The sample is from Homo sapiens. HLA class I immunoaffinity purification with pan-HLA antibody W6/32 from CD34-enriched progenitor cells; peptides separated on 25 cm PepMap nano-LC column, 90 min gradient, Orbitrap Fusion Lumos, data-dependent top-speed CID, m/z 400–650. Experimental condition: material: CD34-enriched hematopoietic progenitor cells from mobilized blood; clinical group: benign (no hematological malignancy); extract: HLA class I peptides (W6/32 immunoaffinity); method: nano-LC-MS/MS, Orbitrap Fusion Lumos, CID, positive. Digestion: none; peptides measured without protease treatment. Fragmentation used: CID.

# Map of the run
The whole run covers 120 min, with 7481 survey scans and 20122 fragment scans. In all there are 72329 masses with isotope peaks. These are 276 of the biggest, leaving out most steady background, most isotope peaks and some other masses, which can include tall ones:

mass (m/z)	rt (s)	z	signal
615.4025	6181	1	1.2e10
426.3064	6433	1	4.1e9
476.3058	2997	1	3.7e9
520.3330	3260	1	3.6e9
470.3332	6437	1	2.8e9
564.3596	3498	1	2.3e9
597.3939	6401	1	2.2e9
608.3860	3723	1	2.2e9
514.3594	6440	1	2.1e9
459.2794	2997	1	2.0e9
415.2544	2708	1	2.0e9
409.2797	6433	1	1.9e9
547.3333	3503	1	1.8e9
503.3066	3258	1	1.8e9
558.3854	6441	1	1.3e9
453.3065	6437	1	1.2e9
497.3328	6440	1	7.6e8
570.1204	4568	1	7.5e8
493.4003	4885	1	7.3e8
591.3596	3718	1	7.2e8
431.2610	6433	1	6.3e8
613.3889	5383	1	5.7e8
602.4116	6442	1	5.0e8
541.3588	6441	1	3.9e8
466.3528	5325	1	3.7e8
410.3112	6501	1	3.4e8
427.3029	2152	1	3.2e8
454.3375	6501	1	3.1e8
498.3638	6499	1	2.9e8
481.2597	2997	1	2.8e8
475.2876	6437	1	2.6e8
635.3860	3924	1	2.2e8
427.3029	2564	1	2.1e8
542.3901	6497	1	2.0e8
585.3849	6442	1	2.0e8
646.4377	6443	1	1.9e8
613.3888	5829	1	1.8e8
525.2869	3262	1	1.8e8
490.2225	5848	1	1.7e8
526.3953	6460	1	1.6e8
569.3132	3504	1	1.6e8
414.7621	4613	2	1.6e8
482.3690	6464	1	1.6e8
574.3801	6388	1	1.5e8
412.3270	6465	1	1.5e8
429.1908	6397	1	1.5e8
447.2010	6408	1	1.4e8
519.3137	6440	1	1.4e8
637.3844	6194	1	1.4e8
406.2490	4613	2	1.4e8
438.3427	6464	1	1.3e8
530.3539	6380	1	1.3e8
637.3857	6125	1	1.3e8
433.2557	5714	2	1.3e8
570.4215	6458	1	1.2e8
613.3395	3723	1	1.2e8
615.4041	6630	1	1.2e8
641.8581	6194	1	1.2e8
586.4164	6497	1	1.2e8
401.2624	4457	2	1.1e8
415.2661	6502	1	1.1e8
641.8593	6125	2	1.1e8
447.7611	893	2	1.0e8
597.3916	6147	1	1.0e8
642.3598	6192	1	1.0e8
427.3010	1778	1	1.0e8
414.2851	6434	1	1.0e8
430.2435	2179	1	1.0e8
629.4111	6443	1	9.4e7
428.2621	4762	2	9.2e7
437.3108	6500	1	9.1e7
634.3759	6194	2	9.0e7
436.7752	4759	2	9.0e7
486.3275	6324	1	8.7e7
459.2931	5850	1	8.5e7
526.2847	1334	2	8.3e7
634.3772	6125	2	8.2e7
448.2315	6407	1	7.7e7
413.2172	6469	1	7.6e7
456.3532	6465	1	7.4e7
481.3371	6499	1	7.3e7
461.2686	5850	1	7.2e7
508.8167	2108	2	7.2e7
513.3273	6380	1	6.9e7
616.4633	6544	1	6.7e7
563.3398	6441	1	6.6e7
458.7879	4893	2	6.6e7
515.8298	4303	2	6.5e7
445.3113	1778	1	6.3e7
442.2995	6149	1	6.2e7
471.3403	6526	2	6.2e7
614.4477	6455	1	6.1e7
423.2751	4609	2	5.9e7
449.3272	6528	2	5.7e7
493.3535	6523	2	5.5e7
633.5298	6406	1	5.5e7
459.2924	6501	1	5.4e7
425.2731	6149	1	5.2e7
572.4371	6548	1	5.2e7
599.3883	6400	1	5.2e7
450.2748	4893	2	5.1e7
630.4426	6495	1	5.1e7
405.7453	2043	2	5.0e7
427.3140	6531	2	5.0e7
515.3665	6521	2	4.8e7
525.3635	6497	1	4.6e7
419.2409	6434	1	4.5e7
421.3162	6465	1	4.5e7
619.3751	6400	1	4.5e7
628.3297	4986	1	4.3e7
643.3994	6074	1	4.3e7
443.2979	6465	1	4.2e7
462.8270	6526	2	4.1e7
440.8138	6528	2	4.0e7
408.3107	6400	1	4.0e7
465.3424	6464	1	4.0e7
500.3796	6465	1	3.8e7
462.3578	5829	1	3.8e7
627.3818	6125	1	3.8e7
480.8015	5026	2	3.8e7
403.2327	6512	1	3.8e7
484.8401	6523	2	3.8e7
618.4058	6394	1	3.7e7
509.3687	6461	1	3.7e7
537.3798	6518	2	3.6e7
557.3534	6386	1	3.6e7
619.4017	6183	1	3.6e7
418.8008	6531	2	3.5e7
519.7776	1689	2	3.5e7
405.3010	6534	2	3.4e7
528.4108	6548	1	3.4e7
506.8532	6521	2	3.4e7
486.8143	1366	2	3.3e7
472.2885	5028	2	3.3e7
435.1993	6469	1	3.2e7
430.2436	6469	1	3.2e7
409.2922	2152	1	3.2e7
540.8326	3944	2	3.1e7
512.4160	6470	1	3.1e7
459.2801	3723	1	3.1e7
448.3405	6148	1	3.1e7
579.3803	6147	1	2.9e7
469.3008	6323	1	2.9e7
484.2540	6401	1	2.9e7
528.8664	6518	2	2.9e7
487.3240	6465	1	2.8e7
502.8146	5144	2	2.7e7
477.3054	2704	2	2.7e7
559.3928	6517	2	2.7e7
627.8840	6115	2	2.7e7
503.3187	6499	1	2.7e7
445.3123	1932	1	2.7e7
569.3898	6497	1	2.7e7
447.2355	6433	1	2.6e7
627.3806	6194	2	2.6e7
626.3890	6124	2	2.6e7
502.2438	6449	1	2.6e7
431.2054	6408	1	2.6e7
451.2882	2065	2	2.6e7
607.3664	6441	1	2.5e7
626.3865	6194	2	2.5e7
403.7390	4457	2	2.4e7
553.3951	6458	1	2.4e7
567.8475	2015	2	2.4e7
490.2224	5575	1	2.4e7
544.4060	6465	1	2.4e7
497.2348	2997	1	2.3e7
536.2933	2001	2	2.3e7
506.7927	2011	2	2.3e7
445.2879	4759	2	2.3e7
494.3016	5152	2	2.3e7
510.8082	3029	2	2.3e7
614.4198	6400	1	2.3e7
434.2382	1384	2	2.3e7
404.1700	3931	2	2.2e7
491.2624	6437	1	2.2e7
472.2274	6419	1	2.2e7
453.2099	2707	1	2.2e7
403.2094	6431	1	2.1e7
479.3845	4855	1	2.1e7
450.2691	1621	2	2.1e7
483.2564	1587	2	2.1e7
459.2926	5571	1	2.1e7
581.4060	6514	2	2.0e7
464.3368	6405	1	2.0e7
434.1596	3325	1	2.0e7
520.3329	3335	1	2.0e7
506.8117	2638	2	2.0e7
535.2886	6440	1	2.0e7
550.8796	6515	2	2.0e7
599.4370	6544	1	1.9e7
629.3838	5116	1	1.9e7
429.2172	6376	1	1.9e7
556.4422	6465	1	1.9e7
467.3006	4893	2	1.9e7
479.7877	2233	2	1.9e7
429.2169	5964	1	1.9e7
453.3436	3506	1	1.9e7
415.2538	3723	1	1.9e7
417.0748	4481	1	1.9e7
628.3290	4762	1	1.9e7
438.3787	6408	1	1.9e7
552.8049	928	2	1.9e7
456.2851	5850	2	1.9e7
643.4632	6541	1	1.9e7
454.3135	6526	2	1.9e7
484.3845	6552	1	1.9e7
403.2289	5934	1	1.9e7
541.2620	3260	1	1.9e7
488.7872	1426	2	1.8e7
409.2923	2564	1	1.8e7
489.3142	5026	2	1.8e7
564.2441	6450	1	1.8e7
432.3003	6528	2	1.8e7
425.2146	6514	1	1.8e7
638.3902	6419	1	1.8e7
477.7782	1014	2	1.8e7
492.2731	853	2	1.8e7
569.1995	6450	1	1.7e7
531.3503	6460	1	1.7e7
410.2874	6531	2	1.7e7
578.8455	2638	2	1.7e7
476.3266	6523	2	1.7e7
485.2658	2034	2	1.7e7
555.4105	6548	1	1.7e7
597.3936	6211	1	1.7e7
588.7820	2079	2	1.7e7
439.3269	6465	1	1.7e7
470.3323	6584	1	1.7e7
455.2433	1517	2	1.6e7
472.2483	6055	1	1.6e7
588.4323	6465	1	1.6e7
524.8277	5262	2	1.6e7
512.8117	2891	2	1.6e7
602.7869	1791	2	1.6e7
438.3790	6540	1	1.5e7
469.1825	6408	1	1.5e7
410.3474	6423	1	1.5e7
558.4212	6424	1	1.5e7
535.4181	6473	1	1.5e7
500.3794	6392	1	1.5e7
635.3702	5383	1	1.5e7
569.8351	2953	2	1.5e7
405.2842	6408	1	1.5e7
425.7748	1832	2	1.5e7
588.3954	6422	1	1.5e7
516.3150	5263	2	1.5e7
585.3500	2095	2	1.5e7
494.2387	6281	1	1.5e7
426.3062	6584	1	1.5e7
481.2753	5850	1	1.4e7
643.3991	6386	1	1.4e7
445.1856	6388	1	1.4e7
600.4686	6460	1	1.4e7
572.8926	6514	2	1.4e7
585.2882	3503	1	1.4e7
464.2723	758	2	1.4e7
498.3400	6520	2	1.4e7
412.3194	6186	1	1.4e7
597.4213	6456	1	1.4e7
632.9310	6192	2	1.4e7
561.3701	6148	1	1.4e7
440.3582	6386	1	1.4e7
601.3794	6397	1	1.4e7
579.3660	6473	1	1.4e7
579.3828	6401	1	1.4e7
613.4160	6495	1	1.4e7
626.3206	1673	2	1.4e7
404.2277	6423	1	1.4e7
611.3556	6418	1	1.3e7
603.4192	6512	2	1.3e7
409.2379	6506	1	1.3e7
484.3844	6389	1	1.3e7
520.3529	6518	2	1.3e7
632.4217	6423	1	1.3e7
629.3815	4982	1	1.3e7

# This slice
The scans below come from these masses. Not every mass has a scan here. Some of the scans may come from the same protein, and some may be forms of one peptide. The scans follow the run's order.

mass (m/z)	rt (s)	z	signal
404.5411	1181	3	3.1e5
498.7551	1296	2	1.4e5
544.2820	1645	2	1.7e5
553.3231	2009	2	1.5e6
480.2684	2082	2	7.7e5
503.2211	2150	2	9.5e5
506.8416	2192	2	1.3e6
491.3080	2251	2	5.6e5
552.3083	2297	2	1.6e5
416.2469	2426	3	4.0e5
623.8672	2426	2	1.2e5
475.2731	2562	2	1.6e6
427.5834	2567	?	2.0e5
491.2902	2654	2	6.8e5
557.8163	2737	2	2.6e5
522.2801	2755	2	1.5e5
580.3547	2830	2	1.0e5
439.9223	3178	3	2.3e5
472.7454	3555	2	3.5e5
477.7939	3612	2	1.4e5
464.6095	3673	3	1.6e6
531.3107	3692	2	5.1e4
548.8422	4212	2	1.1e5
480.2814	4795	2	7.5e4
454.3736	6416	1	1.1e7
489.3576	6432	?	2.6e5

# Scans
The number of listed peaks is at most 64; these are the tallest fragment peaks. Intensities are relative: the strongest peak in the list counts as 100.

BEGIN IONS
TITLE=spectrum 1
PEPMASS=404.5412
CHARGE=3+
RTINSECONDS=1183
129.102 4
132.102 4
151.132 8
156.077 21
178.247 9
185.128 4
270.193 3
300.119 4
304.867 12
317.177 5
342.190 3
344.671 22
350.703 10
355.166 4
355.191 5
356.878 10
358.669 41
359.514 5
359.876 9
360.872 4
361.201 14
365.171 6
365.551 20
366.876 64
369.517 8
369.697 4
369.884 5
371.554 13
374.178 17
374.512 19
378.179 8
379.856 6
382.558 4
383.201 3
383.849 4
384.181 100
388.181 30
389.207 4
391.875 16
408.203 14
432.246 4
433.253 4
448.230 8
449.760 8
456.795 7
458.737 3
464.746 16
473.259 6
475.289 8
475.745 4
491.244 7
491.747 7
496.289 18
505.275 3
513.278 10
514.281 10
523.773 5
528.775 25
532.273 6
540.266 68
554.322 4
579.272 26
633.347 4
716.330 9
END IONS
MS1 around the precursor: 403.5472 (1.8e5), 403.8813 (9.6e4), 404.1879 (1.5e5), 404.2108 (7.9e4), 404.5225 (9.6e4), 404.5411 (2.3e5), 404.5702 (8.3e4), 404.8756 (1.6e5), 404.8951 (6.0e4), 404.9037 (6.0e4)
Peptide candidates:
- RQYMHVLQH | 0.99
Interpreted peaks:
ion	m/z
b5^2+	358.669
b4	579.272
b8^2+	528.775
y1	156.077
y4	496.289
b7^2+	464.746
b6^2+	408.203
b5	716.330
b3	448.230
y5^2+	317.177
y5	633.347

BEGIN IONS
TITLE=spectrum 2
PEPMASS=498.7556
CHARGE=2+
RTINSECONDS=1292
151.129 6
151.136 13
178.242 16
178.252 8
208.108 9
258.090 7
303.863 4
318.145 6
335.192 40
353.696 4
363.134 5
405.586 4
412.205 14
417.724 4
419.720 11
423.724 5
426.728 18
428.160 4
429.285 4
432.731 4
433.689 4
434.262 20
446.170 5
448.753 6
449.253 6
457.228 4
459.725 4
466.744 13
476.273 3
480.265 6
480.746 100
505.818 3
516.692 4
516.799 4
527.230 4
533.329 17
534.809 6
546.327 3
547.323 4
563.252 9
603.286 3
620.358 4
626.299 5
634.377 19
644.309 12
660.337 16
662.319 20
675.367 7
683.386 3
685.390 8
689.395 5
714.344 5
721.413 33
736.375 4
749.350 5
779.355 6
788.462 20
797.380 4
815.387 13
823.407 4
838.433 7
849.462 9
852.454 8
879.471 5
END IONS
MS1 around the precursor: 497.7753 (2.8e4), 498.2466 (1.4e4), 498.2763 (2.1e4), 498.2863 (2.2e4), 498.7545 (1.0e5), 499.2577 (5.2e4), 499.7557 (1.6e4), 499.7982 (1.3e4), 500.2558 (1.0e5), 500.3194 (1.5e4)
Peptide candidates:
- GSMSTVVSTK | 0.99
Interpreted peaks:
ion	m/z
y3	335.192
y7	721.413
b7	662.319
y4	434.262
y6	634.377
y8^2+	426.728
y5	533.329
b7-H2O	644.309
b6	563.252
y8	852.454
b3-H2O	258.090
b8	749.350
b4	363.134
b5-H2O	446.170
y8-H2O^2+	417.724

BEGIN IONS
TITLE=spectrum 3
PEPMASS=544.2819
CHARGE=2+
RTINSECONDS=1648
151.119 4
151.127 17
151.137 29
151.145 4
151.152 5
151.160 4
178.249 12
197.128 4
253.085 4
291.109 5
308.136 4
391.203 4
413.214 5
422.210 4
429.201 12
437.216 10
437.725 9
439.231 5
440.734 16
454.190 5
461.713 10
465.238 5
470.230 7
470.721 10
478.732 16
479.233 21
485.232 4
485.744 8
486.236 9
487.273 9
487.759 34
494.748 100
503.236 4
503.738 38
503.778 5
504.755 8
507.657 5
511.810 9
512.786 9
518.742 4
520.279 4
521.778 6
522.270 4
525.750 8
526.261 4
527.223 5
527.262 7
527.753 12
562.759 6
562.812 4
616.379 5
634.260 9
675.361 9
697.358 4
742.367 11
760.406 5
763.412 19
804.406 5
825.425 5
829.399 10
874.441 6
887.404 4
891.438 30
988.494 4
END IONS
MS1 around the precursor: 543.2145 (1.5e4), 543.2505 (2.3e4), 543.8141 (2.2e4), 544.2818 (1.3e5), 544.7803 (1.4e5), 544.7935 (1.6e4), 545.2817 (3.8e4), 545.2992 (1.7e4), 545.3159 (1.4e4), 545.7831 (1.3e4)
Peptide candidates:
- VPSEQRQML | 0.99
Interpreted peaks:
ion	m/z
y8^2+	494.748
y7	891.438
b8^2+	478.732
y7-H2O^2+	437.216
y8-NH3^2+	486.236
y5	675.361
y8-H2O^2+	485.744
b8-NH3^2+	470.230
b7	825.425
y6	804.406
b7^2+	413.214
y3	391.203
y8	988.494
b2	197.128
b6	697.358
Likely also present: NPNM[+15.9949]RLSQL [z=2] - y5 616.379, b6 742.367, y6 763.412, b7 829.399

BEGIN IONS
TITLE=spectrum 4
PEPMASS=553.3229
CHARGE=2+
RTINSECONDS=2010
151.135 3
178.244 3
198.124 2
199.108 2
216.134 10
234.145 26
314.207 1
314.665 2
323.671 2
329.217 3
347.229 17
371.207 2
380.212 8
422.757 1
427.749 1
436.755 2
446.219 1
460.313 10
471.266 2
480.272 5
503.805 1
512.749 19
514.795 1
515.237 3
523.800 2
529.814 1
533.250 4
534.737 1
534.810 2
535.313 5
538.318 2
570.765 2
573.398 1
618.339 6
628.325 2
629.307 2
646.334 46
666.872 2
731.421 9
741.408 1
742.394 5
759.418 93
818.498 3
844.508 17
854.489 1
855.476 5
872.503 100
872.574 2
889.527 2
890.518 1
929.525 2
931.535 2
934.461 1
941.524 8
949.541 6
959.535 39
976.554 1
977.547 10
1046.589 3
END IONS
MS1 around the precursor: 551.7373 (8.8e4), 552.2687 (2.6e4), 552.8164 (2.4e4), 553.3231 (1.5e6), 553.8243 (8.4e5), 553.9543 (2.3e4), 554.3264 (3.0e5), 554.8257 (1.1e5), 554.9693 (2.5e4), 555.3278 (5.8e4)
Peptide candidates:
- RMSASILLSK | 0.99
Interpreted peaks:
ion	m/z
b8	872.503
b7	759.418
b6	646.334
b9	959.535
y2	234.145
a8	844.508
y3	347.229
y2-H2O	216.134
y4	460.313
a7	731.421
b9-H2O	941.524
b7^2+	380.212
a6	618.339
y9	949.541
b9^2+	480.272
b8-NH3	855.476
b7-NH3	742.394
b5	533.250
b5-H2O	515.237
y8	818.498
y3-H2O	329.217
y9-H2O	931.535
b7-H2O^2+	371.207
b6-NH3	629.307
b6-H2O	628.325
b8^2+	436.755
b6-H2O^2+	314.665
b9-H2O^2+	471.266
b6^2+	323.671
b7-H2O	741.408
internal SIL	314.207
b4	446.219
b8-H2O^2+	427.749
b8-H2O	854.489
y5	573.398

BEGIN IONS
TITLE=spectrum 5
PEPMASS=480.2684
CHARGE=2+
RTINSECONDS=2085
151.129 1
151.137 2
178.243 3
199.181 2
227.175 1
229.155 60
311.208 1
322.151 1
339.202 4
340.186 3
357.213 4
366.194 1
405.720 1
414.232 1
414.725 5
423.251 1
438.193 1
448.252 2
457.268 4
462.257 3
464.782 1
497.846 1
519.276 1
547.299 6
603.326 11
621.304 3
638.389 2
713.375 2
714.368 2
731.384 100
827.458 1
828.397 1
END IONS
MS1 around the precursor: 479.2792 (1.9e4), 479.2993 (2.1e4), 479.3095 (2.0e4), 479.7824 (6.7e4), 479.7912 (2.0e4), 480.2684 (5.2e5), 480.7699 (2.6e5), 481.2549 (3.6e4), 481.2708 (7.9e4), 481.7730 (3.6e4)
Peptide candidates:
- SPHPAIQPL | 0.95
Interpreted peaks:
ion	m/z
b7	731.384
y2	229.155
b6	603.326
b8^2+	414.725
y3	357.213
y3-H2O	339.202
y3-NH3	340.186
b7-H2O	713.375
y6	638.389
b7^2+	366.194
b8-H2O^2+	405.720
b3	322.151

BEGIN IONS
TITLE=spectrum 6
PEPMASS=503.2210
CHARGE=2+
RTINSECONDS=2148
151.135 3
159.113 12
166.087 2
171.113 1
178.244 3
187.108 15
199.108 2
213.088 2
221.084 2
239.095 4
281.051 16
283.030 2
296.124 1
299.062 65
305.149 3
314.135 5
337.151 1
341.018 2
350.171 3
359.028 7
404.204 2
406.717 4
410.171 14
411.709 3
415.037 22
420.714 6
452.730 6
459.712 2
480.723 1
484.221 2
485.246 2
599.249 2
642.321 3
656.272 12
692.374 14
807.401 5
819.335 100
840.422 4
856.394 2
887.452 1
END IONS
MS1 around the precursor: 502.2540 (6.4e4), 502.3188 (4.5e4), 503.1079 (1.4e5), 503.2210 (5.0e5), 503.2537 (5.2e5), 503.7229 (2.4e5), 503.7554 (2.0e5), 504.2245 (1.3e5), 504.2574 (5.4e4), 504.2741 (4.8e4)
Peptide candidates:
- SVYGDFSCK | 0.99
Interpreted peaks:
ion	m/z
y7	819.335
b2	187.108
y7^2+	410.171
y6	656.272
a2	159.113
b3	350.171
y5	599.249
y4	484.221
y3	337.151
Likely also present: TPDPSRSVF [z=2] - y1 166.087, b2 199.108, b3 314.135, y6 692.374, y7 807.401, b8 840.422

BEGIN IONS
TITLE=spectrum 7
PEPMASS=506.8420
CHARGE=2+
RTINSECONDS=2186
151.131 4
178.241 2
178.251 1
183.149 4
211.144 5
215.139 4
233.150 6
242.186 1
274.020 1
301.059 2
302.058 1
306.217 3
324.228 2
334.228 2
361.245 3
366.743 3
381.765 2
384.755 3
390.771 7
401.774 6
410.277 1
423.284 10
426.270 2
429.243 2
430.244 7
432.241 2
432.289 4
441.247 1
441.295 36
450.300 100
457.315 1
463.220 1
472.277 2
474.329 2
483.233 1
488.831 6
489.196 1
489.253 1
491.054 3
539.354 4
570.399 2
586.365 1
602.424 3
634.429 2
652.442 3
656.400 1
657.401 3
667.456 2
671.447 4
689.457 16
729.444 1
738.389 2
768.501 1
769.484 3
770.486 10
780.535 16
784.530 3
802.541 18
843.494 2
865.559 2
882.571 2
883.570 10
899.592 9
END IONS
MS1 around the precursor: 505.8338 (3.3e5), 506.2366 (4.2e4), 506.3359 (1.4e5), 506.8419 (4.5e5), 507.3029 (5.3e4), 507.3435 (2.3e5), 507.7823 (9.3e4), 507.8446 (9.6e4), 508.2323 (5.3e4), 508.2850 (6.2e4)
Peptide candidates:
- IPLSKIKTL | 0.99
Interpreted peaks:
ion	m/z
y8^2+	450.300
b8^2+	441.295
y7	802.541
b7	780.535
y6	689.457
y8	899.592
b7^2+	390.771
y7^2+	401.774
y2	233.150
b2	211.144
a2	183.149
y6-H2O	671.447
y2-H2O	215.139
b8-H2O^2+	432.289
b5	539.354
y5	602.424
b6	652.442
y7-H2O	784.530
b3-H2O	306.217
y3	361.245
y4	474.329
b7-H2O^2+	381.765
b3	324.228
y8-NH3	882.571
b6-H2O	634.429
internal PLSK	426.270
internal KI	242.186
internal SKIK	457.315

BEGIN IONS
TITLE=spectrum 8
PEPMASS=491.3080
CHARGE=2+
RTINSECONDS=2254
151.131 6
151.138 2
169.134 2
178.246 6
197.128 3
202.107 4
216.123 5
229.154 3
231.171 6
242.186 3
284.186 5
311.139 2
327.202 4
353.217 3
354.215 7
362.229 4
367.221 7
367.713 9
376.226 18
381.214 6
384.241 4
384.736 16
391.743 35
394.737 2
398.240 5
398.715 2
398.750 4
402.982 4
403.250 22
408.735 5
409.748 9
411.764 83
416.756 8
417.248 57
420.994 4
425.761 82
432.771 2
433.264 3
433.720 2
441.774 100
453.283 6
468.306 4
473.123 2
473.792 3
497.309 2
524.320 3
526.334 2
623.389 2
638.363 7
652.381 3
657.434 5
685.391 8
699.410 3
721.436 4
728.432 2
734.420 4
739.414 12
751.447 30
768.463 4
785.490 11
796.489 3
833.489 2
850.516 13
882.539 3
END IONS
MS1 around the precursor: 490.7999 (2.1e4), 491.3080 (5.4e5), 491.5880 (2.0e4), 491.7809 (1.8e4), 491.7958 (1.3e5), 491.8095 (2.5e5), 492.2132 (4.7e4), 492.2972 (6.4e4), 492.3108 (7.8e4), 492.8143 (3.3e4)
Peptide candidates:
- VPQKANLVL | 0.99
Interpreted peaks:
ion	m/z
y8^2+	441.774
b8^2+	425.761
b8-NH3^2+	417.248
b7	751.447
b7^2+	376.226
y7-NH3^2+	384.736
b8	850.516
y7	785.490
b7-NH3^2+	367.713
b8-H2O^2+	416.756
internal PQK	354.215
b7-H2O^2+	367.221
b6	638.363
b4	453.283
y2	231.171
y6	657.434
internal ANLV	398.240
y7-NH3	768.463
internal NLV	327.202
b7-NH3	734.420
b5	524.320
y8	882.539
y8-NH3^2+	433.264
internal PQKANL	652.381
b2	197.128
b8-NH3	833.489
a2	169.134

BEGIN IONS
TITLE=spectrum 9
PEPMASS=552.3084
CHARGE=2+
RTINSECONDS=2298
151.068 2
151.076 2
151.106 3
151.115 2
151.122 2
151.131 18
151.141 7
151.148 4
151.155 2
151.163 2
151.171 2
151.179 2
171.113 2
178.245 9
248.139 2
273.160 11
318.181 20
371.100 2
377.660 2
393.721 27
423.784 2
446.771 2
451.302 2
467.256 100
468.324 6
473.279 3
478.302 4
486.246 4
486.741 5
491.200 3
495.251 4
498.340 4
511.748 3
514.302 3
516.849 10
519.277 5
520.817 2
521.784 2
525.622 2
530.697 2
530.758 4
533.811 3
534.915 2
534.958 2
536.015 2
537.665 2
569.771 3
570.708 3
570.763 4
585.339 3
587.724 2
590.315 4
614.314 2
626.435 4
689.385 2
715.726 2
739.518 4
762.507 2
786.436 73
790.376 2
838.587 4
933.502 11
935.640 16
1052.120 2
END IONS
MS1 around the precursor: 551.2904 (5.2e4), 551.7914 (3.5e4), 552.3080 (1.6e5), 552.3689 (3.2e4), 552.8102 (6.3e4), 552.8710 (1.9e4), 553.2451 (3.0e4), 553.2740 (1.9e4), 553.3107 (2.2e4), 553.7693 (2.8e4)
Peptide candidates:
- AVFPVAPTSSK | 0.99
Interpreted peaks:
ion	m/z
y9^2+	467.256
y8	786.436
y8^2+	393.721
b3	318.181
y9	933.502
y5	519.277
y6	590.315
b6	585.339
b5	514.302
y7	689.385
b2	171.113

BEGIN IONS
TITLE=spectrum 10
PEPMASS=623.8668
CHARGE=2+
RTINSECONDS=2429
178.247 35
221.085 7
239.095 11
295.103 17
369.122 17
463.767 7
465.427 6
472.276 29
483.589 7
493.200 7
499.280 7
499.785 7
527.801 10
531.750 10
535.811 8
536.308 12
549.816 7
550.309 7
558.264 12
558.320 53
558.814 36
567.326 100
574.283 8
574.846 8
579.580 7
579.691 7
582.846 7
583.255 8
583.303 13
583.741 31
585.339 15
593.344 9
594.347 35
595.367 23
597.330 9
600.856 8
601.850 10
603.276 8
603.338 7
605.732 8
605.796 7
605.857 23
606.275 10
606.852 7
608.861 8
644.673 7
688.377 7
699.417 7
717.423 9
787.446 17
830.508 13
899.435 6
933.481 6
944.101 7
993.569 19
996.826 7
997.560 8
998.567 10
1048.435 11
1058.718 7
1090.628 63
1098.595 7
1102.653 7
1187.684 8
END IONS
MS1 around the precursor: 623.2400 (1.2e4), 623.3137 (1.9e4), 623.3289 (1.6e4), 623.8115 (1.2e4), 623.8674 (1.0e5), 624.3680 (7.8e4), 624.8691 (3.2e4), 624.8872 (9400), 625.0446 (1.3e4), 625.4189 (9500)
Peptide candidates:
- RPYLSAVRATL | 0.99
Interpreted peaks:
ion	m/z
y10	1090.628
b10^2+	558.320
b8^2+	472.276
y9	993.569
b7	787.446
y8	830.508
b9-NH3 13C	998.567
y7	717.423
b9-NH3	997.560
b8-NH3^2+	463.767
b10-NH3	1098.595
b9-NH3^2+ 13C	499.785
b6	688.377
y7-H2O	699.417
b9-NH3^2+	499.280

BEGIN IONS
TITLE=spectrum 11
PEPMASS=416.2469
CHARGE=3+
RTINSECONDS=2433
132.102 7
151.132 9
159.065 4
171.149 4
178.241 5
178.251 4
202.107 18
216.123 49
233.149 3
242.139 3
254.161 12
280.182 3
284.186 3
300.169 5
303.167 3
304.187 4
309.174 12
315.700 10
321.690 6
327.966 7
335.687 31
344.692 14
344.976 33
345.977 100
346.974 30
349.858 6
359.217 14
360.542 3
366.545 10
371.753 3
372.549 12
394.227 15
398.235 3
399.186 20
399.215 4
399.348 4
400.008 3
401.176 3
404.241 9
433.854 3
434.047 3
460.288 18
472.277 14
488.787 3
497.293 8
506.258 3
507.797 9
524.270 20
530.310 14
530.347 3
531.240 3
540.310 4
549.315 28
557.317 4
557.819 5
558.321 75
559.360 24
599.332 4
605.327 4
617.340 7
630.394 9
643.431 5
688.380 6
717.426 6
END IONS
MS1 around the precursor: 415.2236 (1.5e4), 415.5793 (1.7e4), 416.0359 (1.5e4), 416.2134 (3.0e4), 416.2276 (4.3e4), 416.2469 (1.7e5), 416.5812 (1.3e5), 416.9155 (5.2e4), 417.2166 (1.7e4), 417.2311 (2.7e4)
Same neutral mass as scan 10, in a different charge state and at about the same time. Shared peaks include scan 10's b6, b8^2+, b10^2+ and y7.
Peptide candidates:
- RPYLSAVRATL | 0.99
Interpreted peaks:
ion	m/z
b10^2+	558.321
b6-H2O^2+	335.687
b10-H2O^2+	549.315
y5	559.360
y4	460.288
b7^2+	394.227
b4	530.310
b8^2+	472.277
b6^2+	344.692
y7^2+	359.217
b5^2+	309.174
b2	254.161
y6^2+	315.700
b9^2+	507.797
y6	630.394
y9^2+	497.293
b5	617.340
y1	132.102
y7	717.426
b6	688.380
b5-H2O^2+	300.169
y3	304.187
b3-H2O	399.215
b5-H2O	599.332
y5^2+	280.182
y2	233.149

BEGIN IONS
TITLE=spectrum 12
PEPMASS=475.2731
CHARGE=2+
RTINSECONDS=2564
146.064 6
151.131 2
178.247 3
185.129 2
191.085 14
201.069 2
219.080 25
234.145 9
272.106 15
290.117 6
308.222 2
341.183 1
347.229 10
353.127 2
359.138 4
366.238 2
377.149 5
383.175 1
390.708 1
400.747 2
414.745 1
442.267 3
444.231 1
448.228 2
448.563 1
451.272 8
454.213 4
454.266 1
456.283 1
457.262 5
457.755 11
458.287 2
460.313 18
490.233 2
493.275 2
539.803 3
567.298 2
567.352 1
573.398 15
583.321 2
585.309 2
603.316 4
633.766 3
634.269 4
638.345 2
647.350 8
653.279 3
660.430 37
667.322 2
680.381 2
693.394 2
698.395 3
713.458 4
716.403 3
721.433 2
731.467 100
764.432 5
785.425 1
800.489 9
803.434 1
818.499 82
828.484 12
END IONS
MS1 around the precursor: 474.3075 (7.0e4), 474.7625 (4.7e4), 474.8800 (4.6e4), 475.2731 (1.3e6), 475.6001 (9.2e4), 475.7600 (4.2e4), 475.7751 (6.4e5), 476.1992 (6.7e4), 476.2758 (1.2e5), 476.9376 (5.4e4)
Against scan 4, this peptide measures about 156.10 Da lighter. Shared peaks include that scan's y2, y3, y4, y5 and y8. Moved by the same mass: scan 4's b4 to 290.117 (b3 here), b5 to 377.149 (b4 here), b6 to 490.233 (b5 here), b7 to 603.316 (b6 here), b8 to 716.403 (b7 here).
Peptide candidates:
- MSASILLSK | 0.99
Interpreted peaks:
ion	m/z
y7	731.467
y8	818.499
y6	660.430
b2	219.080
y4	460.313
y5	573.398
b3-H2O	272.106
a2	191.085
y3	347.229
y8-H2O	800.489
y2	234.145
b3	290.117
b4	377.149
b4-H2O	359.138
b6	603.316
y7-H2O	713.458
b7	716.403
b7-H2O	698.395
b5	490.233
y7^2+	366.238
b2-H2O	201.069
b6-H2O	585.309
y8-H2O^2+	400.747
b8-H2O	785.425
b8	803.434

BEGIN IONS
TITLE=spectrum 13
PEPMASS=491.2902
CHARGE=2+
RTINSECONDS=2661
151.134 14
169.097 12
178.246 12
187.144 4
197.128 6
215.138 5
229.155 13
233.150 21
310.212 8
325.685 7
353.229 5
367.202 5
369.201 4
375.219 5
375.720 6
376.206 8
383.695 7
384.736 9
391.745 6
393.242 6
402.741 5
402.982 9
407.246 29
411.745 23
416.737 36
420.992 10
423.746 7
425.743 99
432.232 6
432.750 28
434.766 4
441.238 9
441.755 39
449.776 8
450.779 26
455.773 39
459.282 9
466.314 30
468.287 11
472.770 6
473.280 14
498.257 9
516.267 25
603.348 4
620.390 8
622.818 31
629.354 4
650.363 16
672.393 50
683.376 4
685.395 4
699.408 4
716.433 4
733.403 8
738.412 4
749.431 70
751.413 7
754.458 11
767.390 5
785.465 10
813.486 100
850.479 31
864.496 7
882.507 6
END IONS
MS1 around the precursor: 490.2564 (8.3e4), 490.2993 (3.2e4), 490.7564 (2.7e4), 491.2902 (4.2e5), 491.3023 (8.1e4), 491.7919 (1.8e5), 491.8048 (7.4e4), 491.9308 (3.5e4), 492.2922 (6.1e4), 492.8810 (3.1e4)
Peptide candidates:
- VPRLPGETL | 0.99
Interpreted peaks:
ion	m/z
b8^2+	425.743
b7	749.431
y8^2+	441.755
b8-H2O^2+	416.737
b8	850.479
b4	466.314
y8-H2O^2+	432.750
y5	516.267
y2	233.150
internal PRLPGE	650.363
y5-H2O	498.257
b6	620.390
y8-H2O	864.496
y8	882.507
b2	197.128
b3	353.229
b7^2+	375.219
y2-H2O	215.138
y6	629.354

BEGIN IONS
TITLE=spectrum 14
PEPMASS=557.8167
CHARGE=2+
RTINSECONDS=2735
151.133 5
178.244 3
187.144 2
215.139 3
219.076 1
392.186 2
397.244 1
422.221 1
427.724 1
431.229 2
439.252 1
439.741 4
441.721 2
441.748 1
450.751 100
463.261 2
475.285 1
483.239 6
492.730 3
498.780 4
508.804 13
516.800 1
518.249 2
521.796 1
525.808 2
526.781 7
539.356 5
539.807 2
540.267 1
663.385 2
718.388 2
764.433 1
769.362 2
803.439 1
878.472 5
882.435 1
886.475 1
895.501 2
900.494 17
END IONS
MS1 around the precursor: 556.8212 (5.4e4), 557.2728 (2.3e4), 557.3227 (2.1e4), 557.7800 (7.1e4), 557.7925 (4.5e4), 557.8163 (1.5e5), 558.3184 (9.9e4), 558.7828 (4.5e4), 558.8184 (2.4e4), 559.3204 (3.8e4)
Peptide candidates:
- TLPSYRPAPL | 0.90
Interpreted peaks:
ion	m/z
y8^2+	450.751
y8	900.494
y9-NH3^2+	498.780
b2	215.139
a2	187.144
b6	718.388
y4	397.244
b8	886.475
y8-H2O^2+	441.748
y7	803.439

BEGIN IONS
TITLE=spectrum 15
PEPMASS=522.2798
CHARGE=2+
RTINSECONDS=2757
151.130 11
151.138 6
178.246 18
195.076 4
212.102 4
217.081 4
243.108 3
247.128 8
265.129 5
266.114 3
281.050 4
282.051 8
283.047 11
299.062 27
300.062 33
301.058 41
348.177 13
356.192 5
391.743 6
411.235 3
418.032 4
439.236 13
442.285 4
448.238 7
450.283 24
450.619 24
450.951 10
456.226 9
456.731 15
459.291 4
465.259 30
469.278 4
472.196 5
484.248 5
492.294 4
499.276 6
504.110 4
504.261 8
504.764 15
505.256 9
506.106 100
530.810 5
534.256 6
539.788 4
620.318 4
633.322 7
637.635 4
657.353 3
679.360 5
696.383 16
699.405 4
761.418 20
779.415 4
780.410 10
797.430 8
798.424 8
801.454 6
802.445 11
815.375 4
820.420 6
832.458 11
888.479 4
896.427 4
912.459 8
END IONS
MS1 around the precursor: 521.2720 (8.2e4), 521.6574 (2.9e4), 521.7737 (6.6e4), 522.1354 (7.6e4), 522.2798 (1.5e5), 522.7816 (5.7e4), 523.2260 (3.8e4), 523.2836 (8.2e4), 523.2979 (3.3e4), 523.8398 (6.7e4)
Peptide candidates:
- NPAKVWTDL | 0.99
Interpreted peaks:
ion	m/z
y8^2+	465.259
y6	761.418
b6	696.383
b8^2+	456.731
y3	348.177
y7	832.458
b7-NH3	780.410
y2	247.128
b7	797.430
b8	912.459
y5	633.322
y4	534.256
b6-NH3	679.360
b3-H2O	265.129
b2	212.102
b7-H2O	779.415
b2-NH3	195.076
b5-H2O	492.294
b4	411.235
b3-NH3	266.114

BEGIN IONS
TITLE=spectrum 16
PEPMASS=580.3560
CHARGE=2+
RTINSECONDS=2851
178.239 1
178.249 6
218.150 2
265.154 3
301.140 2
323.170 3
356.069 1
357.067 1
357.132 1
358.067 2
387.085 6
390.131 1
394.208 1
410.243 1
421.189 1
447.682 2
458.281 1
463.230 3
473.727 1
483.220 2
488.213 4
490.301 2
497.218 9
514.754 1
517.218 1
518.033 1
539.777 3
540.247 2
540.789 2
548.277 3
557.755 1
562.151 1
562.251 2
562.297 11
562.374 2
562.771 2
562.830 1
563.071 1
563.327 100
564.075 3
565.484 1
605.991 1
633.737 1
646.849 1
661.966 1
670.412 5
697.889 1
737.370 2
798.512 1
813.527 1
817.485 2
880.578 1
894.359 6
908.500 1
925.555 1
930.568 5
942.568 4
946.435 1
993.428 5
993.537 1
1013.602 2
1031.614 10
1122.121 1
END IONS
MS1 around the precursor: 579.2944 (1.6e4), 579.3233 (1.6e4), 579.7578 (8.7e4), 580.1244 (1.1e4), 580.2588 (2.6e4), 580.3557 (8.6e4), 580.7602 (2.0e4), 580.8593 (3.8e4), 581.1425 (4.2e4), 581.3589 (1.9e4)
Peptide candidates:
- KTLFPLIEAK | 0.90
Interpreted peaks:
ion	m/z
y9	1031.614
y6	670.412
y8	930.568
b8	942.568
b9	1013.602
y7	817.485
b4	490.301
y2	218.150
b7	813.527

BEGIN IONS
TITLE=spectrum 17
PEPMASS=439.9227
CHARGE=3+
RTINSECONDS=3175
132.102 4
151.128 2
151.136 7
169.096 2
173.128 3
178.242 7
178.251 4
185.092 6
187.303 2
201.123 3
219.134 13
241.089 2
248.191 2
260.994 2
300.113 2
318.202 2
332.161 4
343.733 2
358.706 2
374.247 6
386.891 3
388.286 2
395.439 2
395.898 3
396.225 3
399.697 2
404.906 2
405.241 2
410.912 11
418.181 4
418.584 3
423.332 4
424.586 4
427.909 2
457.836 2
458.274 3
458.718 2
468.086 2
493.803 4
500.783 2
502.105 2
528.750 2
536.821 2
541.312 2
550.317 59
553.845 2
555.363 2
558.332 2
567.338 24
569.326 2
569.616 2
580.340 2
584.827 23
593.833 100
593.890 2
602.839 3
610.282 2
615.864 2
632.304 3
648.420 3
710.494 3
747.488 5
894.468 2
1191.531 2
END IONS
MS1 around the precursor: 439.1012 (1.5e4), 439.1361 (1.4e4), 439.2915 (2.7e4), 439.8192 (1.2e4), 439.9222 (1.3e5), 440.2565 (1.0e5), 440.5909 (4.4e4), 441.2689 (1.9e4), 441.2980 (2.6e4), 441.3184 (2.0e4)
Peptide candidates:
- SPFGKDVRLVSL | 0.99
Interpreted peaks:
ion	m/z
b11^2+	593.833
b10^2+	550.317
y10^2+	567.338
b11-H2O^2+	584.827
y2	219.134
y11^3+	410.912
b2	185.092
y9^2+	493.803
y1	132.102
b3	332.161
b6	632.304
y2-H2O	201.123
b9^2+	500.783
y11^2+	615.864
y10-H2O^2+	558.332
y6^2+	343.733
b10-H2O^2+	541.312
y3	318.202

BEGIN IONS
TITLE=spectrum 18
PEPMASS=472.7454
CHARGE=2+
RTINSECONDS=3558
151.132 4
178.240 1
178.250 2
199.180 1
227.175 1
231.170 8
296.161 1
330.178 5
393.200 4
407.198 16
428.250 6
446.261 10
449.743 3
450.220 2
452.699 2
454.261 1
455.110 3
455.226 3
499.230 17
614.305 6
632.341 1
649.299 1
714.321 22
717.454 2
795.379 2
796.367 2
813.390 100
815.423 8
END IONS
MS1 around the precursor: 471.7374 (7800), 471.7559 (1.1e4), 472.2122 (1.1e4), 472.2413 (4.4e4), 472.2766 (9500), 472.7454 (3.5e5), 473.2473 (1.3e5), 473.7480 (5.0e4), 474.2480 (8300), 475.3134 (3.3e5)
Peptide candidates:
- APGSWSQVL | 0.99
Interpreted peaks:
ion	m/z
b8	813.390
b7	714.321
b5	499.230
y4	446.261
y2	231.170
y4-H2O	428.250
b8-NH3	796.367
b8-H2O	795.379
y5	632.341

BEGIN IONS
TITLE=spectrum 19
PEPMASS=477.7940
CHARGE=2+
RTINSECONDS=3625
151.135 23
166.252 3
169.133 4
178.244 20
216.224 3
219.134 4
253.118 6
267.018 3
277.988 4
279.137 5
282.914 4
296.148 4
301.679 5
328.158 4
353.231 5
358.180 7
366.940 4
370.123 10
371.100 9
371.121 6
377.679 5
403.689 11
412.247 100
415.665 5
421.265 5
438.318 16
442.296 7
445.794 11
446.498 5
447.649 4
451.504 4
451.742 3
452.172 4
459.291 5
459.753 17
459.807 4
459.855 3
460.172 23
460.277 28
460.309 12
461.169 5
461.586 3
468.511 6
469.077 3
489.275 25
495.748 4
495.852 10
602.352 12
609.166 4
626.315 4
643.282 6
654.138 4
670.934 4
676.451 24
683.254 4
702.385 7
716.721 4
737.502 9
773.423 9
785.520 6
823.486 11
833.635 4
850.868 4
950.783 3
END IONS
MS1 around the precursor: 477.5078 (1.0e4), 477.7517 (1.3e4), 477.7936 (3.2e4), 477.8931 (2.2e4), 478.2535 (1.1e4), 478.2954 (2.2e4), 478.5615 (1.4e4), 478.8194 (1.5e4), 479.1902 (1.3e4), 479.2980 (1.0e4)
Peptide candidates:
- RPVLPLM[+15.9949]L | 0.70
- none of these | 0.30
Interpreted peaks:
ion	m/z
b7^2+	412.247
y4	489.275
b6	676.451
b7	823.486
precursor-CH4SO^2+	445.794
internal PLM[+15.9949]	358.180
y2	279.137
b3	353.231

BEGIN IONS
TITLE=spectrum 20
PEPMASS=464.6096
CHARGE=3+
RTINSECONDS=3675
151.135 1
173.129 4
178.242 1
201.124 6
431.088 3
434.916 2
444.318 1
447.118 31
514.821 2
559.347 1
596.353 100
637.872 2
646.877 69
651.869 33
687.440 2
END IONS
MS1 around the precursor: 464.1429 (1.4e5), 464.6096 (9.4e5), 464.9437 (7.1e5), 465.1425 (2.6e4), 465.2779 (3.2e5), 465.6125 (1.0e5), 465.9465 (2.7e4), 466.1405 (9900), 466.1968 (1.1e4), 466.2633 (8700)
Peptide candidates:
- VTYDLIKDALLK | 0.99
Interpreted peaks:
ion	m/z
y10^2+	596.353
y11^2+	646.877
b2	201.124
a2	173.129
y6	687.440
y11-H2O^2+	637.872
y9^2+	514.821
y4	444.318
y5	559.347

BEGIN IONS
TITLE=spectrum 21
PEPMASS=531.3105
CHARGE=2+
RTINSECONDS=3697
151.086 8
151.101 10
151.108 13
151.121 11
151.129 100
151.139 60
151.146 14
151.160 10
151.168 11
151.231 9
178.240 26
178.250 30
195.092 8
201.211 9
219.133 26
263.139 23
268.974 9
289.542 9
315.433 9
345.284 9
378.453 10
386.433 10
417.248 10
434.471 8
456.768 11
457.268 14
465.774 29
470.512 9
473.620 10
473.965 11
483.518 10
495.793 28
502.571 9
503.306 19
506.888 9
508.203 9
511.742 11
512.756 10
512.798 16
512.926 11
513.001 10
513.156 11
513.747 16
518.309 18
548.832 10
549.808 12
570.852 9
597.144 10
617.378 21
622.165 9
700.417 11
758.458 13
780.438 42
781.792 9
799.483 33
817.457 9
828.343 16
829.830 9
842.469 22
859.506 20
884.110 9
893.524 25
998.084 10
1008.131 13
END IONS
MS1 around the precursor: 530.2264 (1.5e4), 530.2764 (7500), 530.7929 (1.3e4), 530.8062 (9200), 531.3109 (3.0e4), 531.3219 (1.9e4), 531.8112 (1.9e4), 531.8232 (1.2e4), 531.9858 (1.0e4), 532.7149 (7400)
Peptide candidates:
- APIYVRVPF | 0.99
Interpreted peaks:
ion	m/z
y6	780.438
b7	799.483
y8^2+	495.793
y7	893.524
y2	263.139
y5	617.378
y4	518.309
b6	700.417
b2-H2O	151.086

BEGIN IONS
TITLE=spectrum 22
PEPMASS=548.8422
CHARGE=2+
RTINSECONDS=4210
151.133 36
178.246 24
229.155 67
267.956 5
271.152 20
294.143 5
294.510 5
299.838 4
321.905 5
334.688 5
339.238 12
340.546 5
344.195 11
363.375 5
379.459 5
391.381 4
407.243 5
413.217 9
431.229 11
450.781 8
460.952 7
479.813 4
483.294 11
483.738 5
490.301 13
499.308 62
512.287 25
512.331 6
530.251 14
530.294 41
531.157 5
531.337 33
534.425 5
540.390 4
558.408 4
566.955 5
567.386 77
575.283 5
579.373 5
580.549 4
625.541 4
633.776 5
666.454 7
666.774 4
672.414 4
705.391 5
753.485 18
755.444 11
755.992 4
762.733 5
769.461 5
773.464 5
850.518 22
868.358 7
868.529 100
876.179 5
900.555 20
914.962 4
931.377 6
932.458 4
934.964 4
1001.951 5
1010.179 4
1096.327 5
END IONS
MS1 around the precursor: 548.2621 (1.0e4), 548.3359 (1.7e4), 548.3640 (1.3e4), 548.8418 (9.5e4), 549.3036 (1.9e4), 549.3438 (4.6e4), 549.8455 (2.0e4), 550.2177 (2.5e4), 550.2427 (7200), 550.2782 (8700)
Peptide candidates:
- VPFSVPKIPL | 0.99
Interpreted peaks:
ion	m/z
b8	868.529
y5	567.386
y2	229.155
y9^2+	499.308
b5	530.294
b5-H2O	512.287
b8-H2O	850.518
y8	900.555
y7	753.485
y9-H2O^2+	490.301
internal PKI	339.238
b9^2+	483.294
b4	431.229
b7	755.444
b3	344.195
b4-H2O	413.217
y8^2+	450.781
y6	666.454

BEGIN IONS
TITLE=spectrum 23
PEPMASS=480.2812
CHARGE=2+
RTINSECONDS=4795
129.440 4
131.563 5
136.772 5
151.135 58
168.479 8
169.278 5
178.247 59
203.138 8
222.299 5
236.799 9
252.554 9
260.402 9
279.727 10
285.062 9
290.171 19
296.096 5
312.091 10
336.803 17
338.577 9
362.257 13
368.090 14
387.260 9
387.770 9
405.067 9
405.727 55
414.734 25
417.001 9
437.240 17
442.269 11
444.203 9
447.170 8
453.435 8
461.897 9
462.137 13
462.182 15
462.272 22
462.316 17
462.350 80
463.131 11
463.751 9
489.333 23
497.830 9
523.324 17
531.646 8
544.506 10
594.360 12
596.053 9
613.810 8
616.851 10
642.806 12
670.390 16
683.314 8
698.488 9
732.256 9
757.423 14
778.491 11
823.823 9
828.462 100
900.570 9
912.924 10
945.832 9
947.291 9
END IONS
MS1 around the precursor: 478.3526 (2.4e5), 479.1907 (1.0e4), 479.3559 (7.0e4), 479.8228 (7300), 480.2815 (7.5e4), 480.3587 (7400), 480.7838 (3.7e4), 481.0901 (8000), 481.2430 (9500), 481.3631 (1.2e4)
Peptide candidates:
- QPALLFSAL | 0.90
Interpreted peaks:
ion	m/z
b8	828.462
y3	290.171
y4	437.240
b5	523.324
b6	670.390
b7	757.423
y2	203.138

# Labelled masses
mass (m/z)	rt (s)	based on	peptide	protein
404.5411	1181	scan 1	RQYMHVLQH	FAM216A
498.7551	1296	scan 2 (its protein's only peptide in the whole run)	GSMSTVVSTK	RICTOR (rests on one peptide)
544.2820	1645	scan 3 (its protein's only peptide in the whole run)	VPSEQRQML	TAF1C (rests on one peptide)
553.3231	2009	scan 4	RMSASILLSK	UNC45A
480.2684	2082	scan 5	SPHPAIQPL	PABPC4
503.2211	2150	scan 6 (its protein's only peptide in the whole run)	SVYGDFSCK	IRF1 (rests on one peptide)
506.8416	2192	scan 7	IPLSKIKTL	XRCC5
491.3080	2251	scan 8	VPQKANLVL	NRDC
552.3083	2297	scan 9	AVFPVAPTSSK	UBAP2L
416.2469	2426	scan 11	RPYLSAVRATL	ARPC4
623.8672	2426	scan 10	RPYLSAVRATL	ARPC4
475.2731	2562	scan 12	MSASILLSK	UNC45A
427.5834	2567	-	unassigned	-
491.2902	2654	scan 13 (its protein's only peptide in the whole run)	VPRLPGETL	MTM1 (rests on one peptide)
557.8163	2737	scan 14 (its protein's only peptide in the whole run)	TLPSYRPAPL	RAB11FIP1 (rests on one peptide)
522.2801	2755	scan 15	NPAKVWTDL	NUP188
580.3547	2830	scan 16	KTLFPLIEAK	XRCC5
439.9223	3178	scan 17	SPFGKDVRLVSL	DDX11 (or a close relative)
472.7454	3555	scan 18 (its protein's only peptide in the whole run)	APGSWSQVL	FTSJ1 (rests on one peptide)
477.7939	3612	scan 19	RPVLPLM[+15.9949]L (uncertain)	ZSWIM8, if the peptide is right
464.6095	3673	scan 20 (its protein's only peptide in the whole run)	VTYDLIKDALLK	UCP2 (rests on one peptide)
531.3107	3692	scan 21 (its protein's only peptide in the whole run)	APIYVRVPF	SULT1A3 (rests on one peptide)
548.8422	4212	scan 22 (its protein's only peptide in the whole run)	VPFSVPKIPL	IFI35 (rests on one peptide)
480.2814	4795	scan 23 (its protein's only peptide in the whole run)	QPALLFSAL	MBIP (rests on one peptide)
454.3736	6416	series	probably a PEG-type polymer or detergent, one of a series with steps of C2H4O	-
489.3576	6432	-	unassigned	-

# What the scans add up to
- Scans 4 and 12: 2 peptides of Protein unc-45 homolog A (UNC45A, Q9H3U1). These scans cover residues 368-377 of its 944 residues.
- Scans 7 and 16: 2 peptides of X-ray repair cross-complementing protein 5 (XRCC5, P13010). These scans cover residues 528-543 of its 732 residues.